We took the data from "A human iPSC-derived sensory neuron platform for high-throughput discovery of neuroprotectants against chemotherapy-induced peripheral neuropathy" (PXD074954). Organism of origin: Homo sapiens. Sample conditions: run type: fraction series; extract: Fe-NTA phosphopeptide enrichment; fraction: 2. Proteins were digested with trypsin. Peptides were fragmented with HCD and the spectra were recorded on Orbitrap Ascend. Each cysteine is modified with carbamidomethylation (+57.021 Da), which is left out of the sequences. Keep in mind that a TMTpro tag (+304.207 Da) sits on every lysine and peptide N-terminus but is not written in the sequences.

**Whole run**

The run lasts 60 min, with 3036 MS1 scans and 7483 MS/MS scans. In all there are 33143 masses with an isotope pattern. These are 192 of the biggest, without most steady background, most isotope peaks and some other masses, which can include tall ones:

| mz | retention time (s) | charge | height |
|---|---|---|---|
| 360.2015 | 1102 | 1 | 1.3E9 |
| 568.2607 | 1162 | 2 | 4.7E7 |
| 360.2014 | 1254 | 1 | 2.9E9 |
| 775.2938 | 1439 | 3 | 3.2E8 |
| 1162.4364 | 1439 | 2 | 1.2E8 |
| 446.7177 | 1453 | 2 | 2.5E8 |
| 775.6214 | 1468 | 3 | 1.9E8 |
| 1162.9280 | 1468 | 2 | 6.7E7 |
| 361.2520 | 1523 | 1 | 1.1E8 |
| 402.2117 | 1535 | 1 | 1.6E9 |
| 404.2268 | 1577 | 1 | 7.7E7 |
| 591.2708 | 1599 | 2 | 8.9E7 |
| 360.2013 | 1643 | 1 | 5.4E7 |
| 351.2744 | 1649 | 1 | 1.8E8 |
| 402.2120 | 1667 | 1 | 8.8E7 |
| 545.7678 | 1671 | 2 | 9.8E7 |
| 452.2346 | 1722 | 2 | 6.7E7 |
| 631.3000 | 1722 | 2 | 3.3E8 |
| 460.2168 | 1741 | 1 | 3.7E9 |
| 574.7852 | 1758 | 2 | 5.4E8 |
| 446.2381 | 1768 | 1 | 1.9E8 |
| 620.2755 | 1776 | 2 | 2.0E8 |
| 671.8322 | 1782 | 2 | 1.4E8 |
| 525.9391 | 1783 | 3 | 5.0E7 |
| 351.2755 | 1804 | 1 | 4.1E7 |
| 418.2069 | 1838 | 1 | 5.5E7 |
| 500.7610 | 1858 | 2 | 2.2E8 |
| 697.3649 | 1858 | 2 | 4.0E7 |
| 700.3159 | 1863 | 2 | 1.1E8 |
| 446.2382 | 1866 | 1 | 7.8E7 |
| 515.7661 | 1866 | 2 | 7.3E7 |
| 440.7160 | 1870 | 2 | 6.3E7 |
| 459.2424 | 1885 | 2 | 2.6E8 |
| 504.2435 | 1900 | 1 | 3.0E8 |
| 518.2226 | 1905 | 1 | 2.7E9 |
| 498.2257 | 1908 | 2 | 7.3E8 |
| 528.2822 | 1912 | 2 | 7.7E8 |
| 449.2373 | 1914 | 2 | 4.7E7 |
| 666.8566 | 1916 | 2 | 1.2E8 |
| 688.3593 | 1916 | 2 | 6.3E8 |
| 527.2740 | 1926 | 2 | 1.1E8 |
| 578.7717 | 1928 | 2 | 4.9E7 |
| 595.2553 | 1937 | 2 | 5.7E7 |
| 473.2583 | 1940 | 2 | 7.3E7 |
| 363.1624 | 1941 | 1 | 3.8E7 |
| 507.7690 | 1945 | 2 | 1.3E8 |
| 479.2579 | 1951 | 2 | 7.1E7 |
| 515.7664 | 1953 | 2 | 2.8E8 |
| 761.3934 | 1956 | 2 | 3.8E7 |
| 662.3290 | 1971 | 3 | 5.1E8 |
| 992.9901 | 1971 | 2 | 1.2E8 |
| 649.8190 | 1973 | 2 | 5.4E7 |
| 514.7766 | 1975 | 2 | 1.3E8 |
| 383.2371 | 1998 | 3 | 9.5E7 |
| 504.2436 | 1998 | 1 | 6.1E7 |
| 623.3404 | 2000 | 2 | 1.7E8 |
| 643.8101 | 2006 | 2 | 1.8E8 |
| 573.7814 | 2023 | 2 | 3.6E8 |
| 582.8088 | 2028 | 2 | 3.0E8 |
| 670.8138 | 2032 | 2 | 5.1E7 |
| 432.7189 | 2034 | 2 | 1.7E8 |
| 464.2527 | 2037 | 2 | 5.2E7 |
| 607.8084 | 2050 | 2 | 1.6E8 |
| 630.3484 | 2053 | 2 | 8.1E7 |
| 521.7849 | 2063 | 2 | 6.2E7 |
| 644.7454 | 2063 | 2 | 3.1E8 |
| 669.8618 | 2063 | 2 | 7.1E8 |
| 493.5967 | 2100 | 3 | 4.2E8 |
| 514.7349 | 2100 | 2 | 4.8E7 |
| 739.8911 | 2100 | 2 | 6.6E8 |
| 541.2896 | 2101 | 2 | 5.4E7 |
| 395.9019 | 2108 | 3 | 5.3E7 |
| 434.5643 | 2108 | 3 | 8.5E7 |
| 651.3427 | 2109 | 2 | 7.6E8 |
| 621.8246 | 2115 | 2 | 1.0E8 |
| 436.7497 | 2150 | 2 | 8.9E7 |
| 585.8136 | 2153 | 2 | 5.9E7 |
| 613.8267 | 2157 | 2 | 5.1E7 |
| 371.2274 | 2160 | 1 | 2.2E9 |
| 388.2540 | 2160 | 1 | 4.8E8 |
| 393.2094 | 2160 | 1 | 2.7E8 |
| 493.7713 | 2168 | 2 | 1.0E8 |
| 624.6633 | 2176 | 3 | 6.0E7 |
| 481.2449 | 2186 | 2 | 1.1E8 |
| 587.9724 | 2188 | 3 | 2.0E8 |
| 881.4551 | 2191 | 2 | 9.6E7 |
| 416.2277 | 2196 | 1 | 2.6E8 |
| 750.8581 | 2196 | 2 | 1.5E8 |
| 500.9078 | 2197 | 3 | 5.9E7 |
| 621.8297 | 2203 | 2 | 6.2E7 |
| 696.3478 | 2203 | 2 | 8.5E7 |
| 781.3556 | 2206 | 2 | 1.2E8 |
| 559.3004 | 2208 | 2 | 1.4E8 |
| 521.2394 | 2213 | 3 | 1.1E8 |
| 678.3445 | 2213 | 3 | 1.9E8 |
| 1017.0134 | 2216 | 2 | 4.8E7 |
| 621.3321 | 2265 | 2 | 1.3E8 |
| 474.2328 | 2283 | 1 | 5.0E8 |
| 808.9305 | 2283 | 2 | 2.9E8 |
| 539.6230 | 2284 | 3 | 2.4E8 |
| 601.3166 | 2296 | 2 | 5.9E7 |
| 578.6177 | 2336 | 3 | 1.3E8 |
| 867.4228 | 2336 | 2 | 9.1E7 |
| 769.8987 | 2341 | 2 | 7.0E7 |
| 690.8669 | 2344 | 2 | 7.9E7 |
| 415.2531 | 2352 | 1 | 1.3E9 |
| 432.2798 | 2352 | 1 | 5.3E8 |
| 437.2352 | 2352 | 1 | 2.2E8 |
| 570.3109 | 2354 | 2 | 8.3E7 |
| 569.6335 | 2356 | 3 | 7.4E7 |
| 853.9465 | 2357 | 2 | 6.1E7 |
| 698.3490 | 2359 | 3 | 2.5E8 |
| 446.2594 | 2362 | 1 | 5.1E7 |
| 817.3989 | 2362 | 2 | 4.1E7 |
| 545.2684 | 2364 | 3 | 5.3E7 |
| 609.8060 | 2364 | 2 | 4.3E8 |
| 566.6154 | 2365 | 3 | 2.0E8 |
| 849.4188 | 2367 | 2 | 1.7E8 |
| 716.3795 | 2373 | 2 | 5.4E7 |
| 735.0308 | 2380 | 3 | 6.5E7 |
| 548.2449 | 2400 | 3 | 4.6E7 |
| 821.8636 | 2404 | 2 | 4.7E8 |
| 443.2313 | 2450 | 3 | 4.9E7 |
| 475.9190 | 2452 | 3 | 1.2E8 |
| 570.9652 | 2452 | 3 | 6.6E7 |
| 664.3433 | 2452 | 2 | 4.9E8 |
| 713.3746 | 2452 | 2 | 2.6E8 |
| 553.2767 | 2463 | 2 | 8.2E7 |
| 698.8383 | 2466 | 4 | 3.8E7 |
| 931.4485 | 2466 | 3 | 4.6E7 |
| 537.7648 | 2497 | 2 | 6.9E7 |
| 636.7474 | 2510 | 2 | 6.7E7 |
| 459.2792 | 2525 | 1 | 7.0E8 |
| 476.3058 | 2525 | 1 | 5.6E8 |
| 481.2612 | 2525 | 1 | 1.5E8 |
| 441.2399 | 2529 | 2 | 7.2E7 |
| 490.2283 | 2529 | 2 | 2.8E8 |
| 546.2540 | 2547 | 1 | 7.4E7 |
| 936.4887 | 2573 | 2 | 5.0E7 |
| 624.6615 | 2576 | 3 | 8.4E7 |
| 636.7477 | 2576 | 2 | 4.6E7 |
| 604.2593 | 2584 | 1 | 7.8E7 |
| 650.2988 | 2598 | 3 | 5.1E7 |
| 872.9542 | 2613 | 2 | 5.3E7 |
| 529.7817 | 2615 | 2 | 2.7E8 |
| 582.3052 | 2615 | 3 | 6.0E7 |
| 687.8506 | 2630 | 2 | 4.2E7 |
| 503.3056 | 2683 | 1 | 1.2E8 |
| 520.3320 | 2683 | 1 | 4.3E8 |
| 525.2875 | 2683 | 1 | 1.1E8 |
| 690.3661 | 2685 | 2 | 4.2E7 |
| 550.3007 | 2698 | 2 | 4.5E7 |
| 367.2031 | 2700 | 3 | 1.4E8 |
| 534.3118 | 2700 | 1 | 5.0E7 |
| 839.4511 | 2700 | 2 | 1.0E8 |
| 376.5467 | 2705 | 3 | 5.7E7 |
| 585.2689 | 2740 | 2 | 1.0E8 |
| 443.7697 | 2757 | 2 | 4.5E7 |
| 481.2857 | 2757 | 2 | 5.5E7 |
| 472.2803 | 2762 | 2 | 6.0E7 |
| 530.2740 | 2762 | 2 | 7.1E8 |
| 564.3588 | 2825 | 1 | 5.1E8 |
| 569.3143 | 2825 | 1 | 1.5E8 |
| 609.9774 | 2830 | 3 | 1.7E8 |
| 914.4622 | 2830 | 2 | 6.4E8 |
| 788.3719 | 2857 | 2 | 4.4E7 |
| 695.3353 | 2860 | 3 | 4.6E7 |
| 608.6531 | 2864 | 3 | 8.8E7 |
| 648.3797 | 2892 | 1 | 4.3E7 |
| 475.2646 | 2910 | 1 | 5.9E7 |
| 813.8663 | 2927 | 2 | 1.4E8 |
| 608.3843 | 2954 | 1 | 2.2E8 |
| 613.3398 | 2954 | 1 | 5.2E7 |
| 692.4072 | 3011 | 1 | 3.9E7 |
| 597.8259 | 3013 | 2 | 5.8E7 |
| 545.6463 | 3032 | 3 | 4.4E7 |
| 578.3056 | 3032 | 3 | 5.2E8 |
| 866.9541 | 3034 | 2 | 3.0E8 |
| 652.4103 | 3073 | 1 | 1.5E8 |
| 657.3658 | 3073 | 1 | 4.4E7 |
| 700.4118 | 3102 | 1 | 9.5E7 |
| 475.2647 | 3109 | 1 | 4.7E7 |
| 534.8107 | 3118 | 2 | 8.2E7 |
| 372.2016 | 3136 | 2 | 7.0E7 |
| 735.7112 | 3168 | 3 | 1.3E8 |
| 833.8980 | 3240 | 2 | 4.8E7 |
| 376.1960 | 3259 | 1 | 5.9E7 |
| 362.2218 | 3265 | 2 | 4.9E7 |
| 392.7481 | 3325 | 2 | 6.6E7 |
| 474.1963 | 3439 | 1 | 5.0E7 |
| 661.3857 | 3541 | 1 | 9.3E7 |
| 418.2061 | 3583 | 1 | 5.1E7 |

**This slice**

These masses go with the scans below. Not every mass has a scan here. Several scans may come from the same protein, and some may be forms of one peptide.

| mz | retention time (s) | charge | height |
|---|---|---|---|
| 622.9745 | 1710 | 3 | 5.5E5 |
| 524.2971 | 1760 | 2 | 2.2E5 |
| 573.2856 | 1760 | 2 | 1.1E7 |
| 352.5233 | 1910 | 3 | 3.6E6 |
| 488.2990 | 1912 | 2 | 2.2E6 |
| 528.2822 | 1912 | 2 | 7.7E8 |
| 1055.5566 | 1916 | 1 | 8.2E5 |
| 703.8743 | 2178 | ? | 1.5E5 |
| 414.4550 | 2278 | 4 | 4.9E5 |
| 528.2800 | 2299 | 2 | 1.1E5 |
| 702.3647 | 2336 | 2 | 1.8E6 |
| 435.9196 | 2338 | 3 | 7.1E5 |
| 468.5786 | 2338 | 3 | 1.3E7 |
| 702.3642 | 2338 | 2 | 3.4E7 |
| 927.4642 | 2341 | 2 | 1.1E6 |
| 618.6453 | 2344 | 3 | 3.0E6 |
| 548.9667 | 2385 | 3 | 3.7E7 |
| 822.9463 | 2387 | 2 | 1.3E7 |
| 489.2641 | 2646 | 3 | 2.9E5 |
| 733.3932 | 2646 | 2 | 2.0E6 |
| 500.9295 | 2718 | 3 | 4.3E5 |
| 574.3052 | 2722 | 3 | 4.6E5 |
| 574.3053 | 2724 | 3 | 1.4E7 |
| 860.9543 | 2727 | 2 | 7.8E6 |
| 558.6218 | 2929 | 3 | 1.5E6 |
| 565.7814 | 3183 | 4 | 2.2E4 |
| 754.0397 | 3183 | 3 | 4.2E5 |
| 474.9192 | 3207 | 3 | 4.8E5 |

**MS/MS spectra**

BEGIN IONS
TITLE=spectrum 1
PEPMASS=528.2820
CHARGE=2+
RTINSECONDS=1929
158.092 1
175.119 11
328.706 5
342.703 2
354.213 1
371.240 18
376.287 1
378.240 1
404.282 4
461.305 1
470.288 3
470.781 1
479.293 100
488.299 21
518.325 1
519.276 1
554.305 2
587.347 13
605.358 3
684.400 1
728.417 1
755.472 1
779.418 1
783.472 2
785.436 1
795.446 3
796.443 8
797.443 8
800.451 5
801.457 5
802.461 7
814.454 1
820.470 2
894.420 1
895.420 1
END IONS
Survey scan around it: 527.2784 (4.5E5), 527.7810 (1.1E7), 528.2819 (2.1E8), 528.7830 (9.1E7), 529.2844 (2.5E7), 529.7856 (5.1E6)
First choice: VGGS(+79.97)PVR, 99%
Matched peaks: y1 175.119 | y3 371.240 | b1 404.282 | b2 461.305 | b3 518.325 | y1-17 158.092 | y3-17 354.213 | y6-98 554.305 | b4-98 587.347 | b5-98 684.400 | b6-98 783.472 | a1 376.287 | precursor-98^2 479.293 | precursor-18^2 519.276

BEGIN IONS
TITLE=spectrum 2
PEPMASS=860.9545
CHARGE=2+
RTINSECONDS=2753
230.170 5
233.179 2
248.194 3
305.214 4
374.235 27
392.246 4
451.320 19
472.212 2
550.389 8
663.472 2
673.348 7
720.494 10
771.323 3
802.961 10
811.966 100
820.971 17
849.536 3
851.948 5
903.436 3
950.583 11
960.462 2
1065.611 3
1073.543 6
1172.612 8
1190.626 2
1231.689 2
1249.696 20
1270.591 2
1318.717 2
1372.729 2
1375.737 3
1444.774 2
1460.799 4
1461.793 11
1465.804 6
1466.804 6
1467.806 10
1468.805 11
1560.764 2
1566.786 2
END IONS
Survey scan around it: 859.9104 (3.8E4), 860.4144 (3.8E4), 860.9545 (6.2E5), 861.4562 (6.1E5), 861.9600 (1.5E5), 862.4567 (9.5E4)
First choice: S(+79.97)PSDTEGLVK, 99%
Matched peaks: y1 451.320 | y2 550.389 | y3 663.472 | y4 720.494 | y5 849.536 | y6 950.583 | y7 1065.611 | y9 1249.696 | b1 472.212 | b4 771.323 | b9 1270.591 | y9-18 1231.689 | b4-98 673.348 | b6-98 903.436 | b7-98 960.462 | b8-98 1073.543 | b9-98 1172.612 | precursor-98^2 811.966 | precursor-18^2 851.948 | cleaved tag 305.214

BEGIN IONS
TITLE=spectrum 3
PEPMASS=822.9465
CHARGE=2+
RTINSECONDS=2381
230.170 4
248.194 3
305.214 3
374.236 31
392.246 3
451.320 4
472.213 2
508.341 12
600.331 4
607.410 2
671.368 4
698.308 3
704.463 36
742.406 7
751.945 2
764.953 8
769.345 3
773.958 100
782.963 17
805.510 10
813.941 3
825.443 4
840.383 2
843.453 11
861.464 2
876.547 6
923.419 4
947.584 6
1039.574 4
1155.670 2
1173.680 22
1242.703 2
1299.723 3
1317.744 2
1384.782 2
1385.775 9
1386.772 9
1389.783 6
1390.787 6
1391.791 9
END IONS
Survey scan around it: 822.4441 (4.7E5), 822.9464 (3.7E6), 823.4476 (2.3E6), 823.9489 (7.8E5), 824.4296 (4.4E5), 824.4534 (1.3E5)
First choice: S(+79.97)PEAATPVGK, 99%
Matched peaks: y1 451.320 | y2 508.341 | y3 607.410 | y4 704.463 | y5 805.510 | y6 876.547 | y7 947.584 | y9 1173.680 | b1 472.213 | b3 698.308 | b4 769.345 | b5 840.383 | y9-18 1155.670 | b3-98 600.331 | b4-98 671.368 | b5-98 742.406 | b6-98 843.453 | b6-18 923.419 | b8-98 1039.574 | precursor-98^2 773.958 | precursor-18^2 813.941 | cleaved tag 305.214

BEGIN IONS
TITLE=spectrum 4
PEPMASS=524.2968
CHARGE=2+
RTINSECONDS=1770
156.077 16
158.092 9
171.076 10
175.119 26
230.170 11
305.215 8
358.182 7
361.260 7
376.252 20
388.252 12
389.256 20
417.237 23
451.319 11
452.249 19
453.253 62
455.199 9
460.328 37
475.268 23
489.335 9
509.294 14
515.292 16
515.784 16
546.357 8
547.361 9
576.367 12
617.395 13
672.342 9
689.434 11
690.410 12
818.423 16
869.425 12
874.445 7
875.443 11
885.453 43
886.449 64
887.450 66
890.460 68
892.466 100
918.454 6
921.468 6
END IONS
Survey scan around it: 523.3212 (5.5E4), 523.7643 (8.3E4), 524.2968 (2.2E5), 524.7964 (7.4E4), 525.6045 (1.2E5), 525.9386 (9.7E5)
First choice: ALSNS(-18.01)NR, 90%
Matched peaks: y1 175.119 | y3 358.182 | y6 672.342 | b1 376.252 | b2 489.335 | b3 576.367 | b4 690.410 | y1-17 158.092 | y4-17 455.199 | precursor-18^2 515.292 | precursor-17^2 515.784 | cleaved tag 305.215

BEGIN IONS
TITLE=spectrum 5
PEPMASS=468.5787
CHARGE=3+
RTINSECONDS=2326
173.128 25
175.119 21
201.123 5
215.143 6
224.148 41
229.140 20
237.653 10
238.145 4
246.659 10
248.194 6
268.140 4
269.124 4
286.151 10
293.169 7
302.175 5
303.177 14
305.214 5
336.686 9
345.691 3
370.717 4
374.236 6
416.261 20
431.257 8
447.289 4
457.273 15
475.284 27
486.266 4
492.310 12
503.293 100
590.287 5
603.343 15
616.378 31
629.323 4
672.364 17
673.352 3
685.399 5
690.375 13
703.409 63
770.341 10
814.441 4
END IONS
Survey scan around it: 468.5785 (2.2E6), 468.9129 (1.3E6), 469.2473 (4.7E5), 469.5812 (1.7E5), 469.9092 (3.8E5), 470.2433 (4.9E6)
First choice: S(+79.97)TQSLSLQR, 85%; ST(+79.97)QSLSLQR, 10%
Matched peaks (first sequence): y1 175.119 | y2 303.177 | y3 416.261 | y4 503.293 | y5 616.378 | y6 703.409 | y2-17 286.151 | y4-17 486.266 | y6-18 685.399 | y7-17 814.441 | b2-98 475.284 | b3-98 603.343 | b4-98 690.375 | b4-18 770.341 | internal-SL-28 173.128 | internal-SL 201.123 | cleaved tag 305.214

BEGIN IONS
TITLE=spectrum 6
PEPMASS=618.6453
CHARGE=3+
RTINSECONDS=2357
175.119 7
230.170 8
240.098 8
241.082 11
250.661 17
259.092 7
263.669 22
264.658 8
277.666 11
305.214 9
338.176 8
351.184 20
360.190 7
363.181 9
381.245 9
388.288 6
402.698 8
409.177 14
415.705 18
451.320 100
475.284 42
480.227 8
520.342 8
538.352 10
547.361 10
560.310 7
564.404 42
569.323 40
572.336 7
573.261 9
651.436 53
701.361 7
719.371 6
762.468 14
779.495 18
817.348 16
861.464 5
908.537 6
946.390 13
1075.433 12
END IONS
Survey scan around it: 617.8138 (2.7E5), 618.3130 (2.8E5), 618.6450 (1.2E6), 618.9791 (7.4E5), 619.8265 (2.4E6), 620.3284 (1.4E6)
First choice: TS(+79.97)PM(+15.99)EEQSLK, 90%; T(+79.97)SPM(+15.99)EEQSLK, 10%
Matched peaks (first sequence): y1 451.320 | y2 564.404 | y3 651.436 | y4 779.495 | y5 908.537 | b2 573.261 | b4 817.348 | b5 946.390 | b6 1075.433 | y4-17 762.468 | y4-18^2 381.245 | b2-98 475.284 | b3-98 572.336 | b4-98 719.371 | internal-EE-18 241.082 | internal-EE 259.092 | cleaved tag 305.214

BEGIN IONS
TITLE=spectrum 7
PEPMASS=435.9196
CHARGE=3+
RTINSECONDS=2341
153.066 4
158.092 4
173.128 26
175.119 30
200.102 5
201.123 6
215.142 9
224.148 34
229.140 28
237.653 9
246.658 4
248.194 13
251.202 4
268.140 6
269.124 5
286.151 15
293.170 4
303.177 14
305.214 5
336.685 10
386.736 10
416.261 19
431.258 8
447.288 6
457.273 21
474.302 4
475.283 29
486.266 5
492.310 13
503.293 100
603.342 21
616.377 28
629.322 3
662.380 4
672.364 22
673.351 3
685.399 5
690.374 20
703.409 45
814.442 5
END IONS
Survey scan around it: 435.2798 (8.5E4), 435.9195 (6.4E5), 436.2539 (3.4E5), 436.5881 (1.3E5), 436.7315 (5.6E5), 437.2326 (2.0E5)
Against scan 5, this peptide measures about 97.98 Da lighter. Shared peaks include scan 5's y1, y2, y3, y4, y5 and y6.
First choice: S(-18.01)TQSLSLQR, 60%; ST(-18.01)QSLSLQR, 30%
Matched peaks (first sequence): y1 175.119 | y2 303.177 | y3 416.261 | y4 503.293 | y5 616.377 | y6 703.409 | b2 475.283 | b3 603.342 | b4 690.374 | y1-17 158.092 | y2-17 286.151 | y4-17 486.266 | y6-18 685.399 | y7-17 814.442 | b2-18 457.273 | b4-18 672.364 | b4-17 673.351 | a2 447.288 | a4 662.380 | internal-SL-28 173.128 | internal-SL 201.123 | cleaved tag 305.214

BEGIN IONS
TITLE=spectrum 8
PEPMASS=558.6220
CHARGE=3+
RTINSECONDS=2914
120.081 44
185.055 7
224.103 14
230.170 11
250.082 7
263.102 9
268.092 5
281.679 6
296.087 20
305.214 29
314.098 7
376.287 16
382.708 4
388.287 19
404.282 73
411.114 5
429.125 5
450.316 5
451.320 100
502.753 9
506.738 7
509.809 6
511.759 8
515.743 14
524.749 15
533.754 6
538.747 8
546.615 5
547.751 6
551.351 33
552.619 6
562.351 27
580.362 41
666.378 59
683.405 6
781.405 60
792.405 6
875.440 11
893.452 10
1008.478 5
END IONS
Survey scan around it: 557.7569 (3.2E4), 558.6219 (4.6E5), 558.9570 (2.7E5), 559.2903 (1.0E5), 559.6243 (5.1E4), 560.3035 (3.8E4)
First choice: VFDDES(-18.01)DEK, 80%
Matched peaks: y1 451.320 | y2 580.362 | y4^2 382.708 | y5 893.452 | y6 1008.478 | b1 404.282 | b2 551.351 | b3 666.378 | b4 781.405 | y2-18 562.351 | y2-18^2 281.679 | y5-18 875.440 | a1 376.287 | precursor-18^3 552.619 | internal-S(-18.01)D 185.055 | internal-FD 263.102 | internal-DES(-18.01)-18 296.087 | internal-DES(-18.01) 314.098 | internal-DDES(-18.01) 429.125 | immonium F 120.081 | cleaved tag 305.214

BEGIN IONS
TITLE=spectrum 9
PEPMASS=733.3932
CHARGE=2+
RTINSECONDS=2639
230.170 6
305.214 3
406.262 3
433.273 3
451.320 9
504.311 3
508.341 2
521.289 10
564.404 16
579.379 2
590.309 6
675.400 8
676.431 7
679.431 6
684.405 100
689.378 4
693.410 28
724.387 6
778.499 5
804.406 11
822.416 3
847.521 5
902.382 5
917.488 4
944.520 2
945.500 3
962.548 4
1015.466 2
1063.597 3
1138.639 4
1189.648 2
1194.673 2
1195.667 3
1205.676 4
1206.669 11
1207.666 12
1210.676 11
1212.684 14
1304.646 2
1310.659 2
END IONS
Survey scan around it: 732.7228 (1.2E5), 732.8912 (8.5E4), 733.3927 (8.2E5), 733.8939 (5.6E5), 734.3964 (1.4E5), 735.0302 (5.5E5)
First choice: TDS(+79.97)VDLK, 99%
Matched peaks: y1 451.320 | y2 564.404 | y3 679.431 | y4 778.499 | y5 945.500 | b1 406.262 | b2 521.289 | b5 902.382 | b6 1015.466 | y5-98 847.521 | y6-98 962.548 | b3-98 590.309 | b4-98 689.378 | b5-98 804.406 | b6-98 917.488 | precursor-98^2 684.405 | precursor-18^2 724.387 | cleaved tag 305.214

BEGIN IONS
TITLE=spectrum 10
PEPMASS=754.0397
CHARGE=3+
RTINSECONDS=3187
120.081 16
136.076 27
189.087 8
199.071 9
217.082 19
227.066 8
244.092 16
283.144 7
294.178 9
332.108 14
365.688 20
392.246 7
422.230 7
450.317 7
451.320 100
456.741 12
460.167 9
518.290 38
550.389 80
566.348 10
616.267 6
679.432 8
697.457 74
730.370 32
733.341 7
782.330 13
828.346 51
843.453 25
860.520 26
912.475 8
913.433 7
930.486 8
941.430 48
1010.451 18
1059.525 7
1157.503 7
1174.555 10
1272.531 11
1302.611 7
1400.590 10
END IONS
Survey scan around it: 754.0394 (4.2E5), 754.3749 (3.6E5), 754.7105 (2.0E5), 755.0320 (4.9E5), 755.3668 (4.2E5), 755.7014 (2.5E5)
First choice: SGS(+79.97)PDLSEDQYFVK, 95%
Matched peaks: y1 451.320 | y2 550.389 | y3 697.457 | y4 860.520 | b1 392.246 | b3 616.267 | b5 828.346 | b6 941.430 | b8 1157.503 | b9 1272.531 | b10 1400.590 | b3-98 518.290 | b5-98 730.370 | b6-98 843.453 | b7-98 930.486 | b7-18 1010.451 | b8-98 1059.525 | b9-98 1174.555 | b10-98 1302.611 | a6 913.433 | internal-SE-28 189.087 | internal-SE-18 199.071 | internal-SE 217.082 | internal-DQ 244.092 | internal-SED 332.108 | internal-SEDQ 460.167 | immonium F 120.081 | immonium Y 136.076

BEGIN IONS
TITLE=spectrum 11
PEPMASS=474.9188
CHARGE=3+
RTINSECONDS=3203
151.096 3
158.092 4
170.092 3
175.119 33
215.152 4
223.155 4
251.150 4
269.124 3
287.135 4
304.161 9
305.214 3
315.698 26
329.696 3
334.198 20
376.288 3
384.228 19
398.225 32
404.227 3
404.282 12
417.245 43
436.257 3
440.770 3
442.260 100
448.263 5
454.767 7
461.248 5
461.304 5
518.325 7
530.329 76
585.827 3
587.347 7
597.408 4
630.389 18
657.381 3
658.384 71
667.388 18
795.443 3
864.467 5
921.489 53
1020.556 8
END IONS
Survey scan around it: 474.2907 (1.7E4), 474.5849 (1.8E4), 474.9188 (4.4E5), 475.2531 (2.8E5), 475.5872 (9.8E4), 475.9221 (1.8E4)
First choice: VGGS(+79.97)AHLLER, 99%
Matched peaks: y1 175.119 | y2 304.161 | y3 417.245 | y4 530.329 | y5 667.388 | y5^2 334.198 | b1 404.282 | b2 461.304 | b3 518.325 | y1-17 158.092 | y2-17 287.135 | y7-98^2 404.227 | y8-98 864.467 | y9-98 921.489 | y9-98^2 461.248 | b4-98 587.347 | b5-98 658.384 | b6-98 795.443 | b6-98^2 398.225 | b7-98^2 454.767 | a1 376.288 | precursor-98^3 442.260 | internal-HL-28 223.155 | internal-HL 251.150 | cleaved tag 305.214

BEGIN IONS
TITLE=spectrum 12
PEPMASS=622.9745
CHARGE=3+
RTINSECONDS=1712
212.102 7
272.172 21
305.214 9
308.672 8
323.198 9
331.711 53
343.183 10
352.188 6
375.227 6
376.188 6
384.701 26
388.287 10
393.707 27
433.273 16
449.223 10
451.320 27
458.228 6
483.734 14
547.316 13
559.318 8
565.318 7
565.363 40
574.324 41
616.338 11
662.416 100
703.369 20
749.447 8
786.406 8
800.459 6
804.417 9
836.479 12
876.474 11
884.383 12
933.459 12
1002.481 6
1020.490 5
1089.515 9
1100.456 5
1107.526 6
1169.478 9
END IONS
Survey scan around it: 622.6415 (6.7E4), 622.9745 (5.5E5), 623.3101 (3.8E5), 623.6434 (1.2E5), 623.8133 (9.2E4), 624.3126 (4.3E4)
First choice: QNS(+79.97)STESSPNK, 95%
Matched peaks: y1 451.320 | y2 565.363 | y3 662.416 | y3^2 331.711 | y4 749.447 | y4^2 375.227 | y5 836.479 | b1 433.273 | b2 547.316 | y3-17^2 323.198 | b3-98 616.338 | b4-98 703.369 | b5-98 804.417 | b5-18 884.383 | b6-98 933.459 | b7-98 1020.490 | b7-18 1100.456 | b8-98 1107.526 | internal-PN 212.102 | cleaved tag 305.214

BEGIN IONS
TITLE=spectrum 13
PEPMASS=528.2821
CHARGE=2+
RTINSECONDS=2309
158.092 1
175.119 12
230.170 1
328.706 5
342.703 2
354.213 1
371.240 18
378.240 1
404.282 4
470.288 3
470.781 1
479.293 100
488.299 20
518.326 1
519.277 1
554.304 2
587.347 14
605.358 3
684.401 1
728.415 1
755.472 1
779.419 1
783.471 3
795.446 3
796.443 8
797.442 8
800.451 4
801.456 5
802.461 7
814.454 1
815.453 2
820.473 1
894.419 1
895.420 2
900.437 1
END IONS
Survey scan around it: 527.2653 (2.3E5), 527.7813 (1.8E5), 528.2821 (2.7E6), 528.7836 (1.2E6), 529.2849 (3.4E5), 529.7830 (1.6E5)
Same precursor as scan 1, but 6 min later. Shared peaks include that scan's b1, b3, y1 and y3.
First choice: VGGS(+79.97)PVR, 99%
Matched peaks: y1 175.119 | y3 371.240 | b1 404.282 | b3 518.326 | y1-17 158.092 | y3-17 354.213 | y6-98 554.304 | b4-98 587.347 | b5-98 684.401 | b6-98 783.471 | precursor-98^2 479.293 | precursor-18^2 519.277

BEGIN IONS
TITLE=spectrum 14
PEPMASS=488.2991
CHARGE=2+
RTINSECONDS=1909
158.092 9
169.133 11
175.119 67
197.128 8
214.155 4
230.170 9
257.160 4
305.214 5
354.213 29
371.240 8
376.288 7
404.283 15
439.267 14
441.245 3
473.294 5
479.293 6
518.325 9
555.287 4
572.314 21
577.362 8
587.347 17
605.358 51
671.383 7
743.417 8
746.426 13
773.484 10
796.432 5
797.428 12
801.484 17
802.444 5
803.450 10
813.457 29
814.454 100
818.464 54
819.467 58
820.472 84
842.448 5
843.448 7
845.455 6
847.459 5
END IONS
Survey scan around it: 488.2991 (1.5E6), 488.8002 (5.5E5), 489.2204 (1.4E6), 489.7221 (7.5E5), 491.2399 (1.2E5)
Against scan 1, the neutral mass is about 79.97 Da lighter. Shared peaks include that scan's b1, b3, y1 and y3.
First choice: VGGSPVR, 90%
Matched peaks: y1 175.119 | y3 371.240 | y6 572.314 | b1 404.283 | b3 518.325 | b4 605.358 | b6 801.484 | y1-17 158.092 | y2-17 257.160 | y3-17 354.213 | y4-17 441.245 | y6-17 555.287 | b4-18 587.347 | a1 376.288 | a4 577.362 | a6 773.484 | precursor-18^2 479.293 | cleaved tag 305.214

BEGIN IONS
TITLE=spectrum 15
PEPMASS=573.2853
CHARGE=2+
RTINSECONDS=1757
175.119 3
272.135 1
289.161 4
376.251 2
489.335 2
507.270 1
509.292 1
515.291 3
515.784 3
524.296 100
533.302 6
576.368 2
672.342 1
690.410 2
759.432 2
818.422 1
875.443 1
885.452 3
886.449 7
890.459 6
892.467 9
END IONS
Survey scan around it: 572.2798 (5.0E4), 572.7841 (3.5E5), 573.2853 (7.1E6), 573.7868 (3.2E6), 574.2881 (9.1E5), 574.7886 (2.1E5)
Compared with scan 4, this peptide measures about 97.98 Da heavier. Recurring here: that scan's b1, b2, b3, b4 and y1.
First choice: ALSNS(+79.97)NR, 95%
Matched peaks: y1 175.119 | y2 289.161 | b1 376.251 | b2 489.335 | b3 576.368 | b4 690.410 | y2-17 272.135 | y6-98 672.342 | b5-98 759.432 | precursor-98^2 524.296

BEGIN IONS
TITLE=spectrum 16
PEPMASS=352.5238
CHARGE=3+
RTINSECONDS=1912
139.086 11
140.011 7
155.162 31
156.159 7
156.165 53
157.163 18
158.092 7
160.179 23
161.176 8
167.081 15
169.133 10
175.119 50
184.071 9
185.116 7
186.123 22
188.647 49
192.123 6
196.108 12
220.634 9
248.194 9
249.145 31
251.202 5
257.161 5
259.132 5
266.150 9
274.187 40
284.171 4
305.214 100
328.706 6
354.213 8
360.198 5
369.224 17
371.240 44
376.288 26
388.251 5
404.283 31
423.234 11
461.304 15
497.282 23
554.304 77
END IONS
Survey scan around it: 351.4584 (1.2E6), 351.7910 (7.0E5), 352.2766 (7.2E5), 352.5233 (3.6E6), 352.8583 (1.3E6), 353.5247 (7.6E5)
Same neutral mass as scan 13, in a different charge state, but 7 min earlier. The peaks in common include scan 13's b1, y1 and y3.
First choice: VGGS(+79.97)PVR, 99%
Matched peaks: y1 175.119 | y2 274.187 | y3 371.240 | y3^2 186.123 | b1 404.283 | b2 461.304 | y1-17 158.092 | y2-17 257.161 | y3-17 354.213 | y4-98^2 220.634 | y5-98 497.282 | y5-98^2 249.145 | y6-98 554.304 | a1 376.288 | cleaved tag 305.214

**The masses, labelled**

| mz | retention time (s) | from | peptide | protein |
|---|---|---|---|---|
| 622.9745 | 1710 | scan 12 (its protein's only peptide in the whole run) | QNS(+79.97)STESSPNK | NCKAP5 (rests on one peptide) |
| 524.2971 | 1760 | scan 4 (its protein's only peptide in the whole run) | ALSNS(-18.01)NR | CDC42BPB (rests on one peptide) |
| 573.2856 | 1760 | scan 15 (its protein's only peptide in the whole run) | ALSNS(+79.97)NR | CDC42BPB (rests on one peptide) |
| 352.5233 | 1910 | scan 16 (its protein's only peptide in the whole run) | VGGS(+79.97)PVR | PPP1R16A (rests on one peptide) |
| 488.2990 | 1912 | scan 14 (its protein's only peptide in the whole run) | VGGSPVR | PPP1R16A (rests on one peptide) |
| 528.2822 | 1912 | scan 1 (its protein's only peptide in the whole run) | VGGS(+79.97)PVR | PPP1R16A (rests on one peptide) |
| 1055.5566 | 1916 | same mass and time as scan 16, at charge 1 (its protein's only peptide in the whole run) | VGGS(+79.97)PVR | PPP1R16A (rests on one peptide) |
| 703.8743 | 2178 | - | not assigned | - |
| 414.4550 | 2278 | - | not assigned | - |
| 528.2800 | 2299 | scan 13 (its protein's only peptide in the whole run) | VGGS(+79.97)PVR | PPP1R16A (rests on one peptide) |
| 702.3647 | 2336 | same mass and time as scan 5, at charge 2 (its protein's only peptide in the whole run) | S(+79.97)TQSLSLQR (site uncertain) | C11orf96 (rests on one peptide) |
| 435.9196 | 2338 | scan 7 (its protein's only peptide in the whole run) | S(-18.01)TQSLSLQR (site uncertain) | C11orf96 (rests on one peptide) |
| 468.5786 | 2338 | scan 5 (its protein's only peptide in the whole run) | S(+79.97)TQSLSLQR (site uncertain) | C11orf96 (rests on one peptide) |
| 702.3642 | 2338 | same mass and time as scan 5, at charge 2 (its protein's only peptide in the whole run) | S(+79.97)TQSLSLQR (site uncertain) | C11orf96 (rests on one peptide) |
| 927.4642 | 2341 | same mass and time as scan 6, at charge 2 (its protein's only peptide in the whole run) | TS(+79.97)PM(+15.99)EEQSLK (site uncertain) | CEP250 (rests on one peptide) |
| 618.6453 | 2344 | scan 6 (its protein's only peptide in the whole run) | TS(+79.97)PM(+15.99)EEQSLK (site uncertain) | CEP250 (rests on one peptide) |
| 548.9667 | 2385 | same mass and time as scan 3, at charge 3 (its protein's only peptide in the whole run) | S(+79.97)PEAATPVGK | TASOR2 (rests on one peptide) |
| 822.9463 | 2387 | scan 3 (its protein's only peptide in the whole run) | S(+79.97)PEAATPVGK | TASOR2 (rests on one peptide) |
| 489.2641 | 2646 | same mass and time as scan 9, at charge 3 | TDS(+79.97)VDLK | GAREM1 |
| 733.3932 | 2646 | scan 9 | TDS(+79.97)VDLK | GAREM1 |
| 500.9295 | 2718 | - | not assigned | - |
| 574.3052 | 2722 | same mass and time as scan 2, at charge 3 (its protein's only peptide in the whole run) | S(+79.97)PSDTEGLVK | MPZL1 (rests on one peptide) |
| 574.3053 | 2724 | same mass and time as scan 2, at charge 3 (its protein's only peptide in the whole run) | S(+79.97)PSDTEGLVK | MPZL1 (rests on one peptide) |
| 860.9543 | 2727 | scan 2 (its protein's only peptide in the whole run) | S(+79.97)PSDTEGLVK | MPZL1 (rests on one peptide) |
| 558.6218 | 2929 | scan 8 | VFDDES(-18.01)DEK (uncertain) | HTATSF1, if the peptide is right |
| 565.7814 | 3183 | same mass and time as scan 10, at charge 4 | SGS(+79.97)PDLSEDQYFVK | GAREM1 |
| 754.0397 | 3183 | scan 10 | SGS(+79.97)PDLSEDQYFVK | GAREM1 |
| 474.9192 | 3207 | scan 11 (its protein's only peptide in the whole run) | VGGS(+79.97)AHLLER | FMN2 (rests on one peptide) |

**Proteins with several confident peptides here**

- Scans 9 and 10: 2 peptides of GRB2-associated and regulator of MAPK protein 1 (GAREM1, Q9H706). These scans cover residues 603-609 and 757-770 of its 876 residues.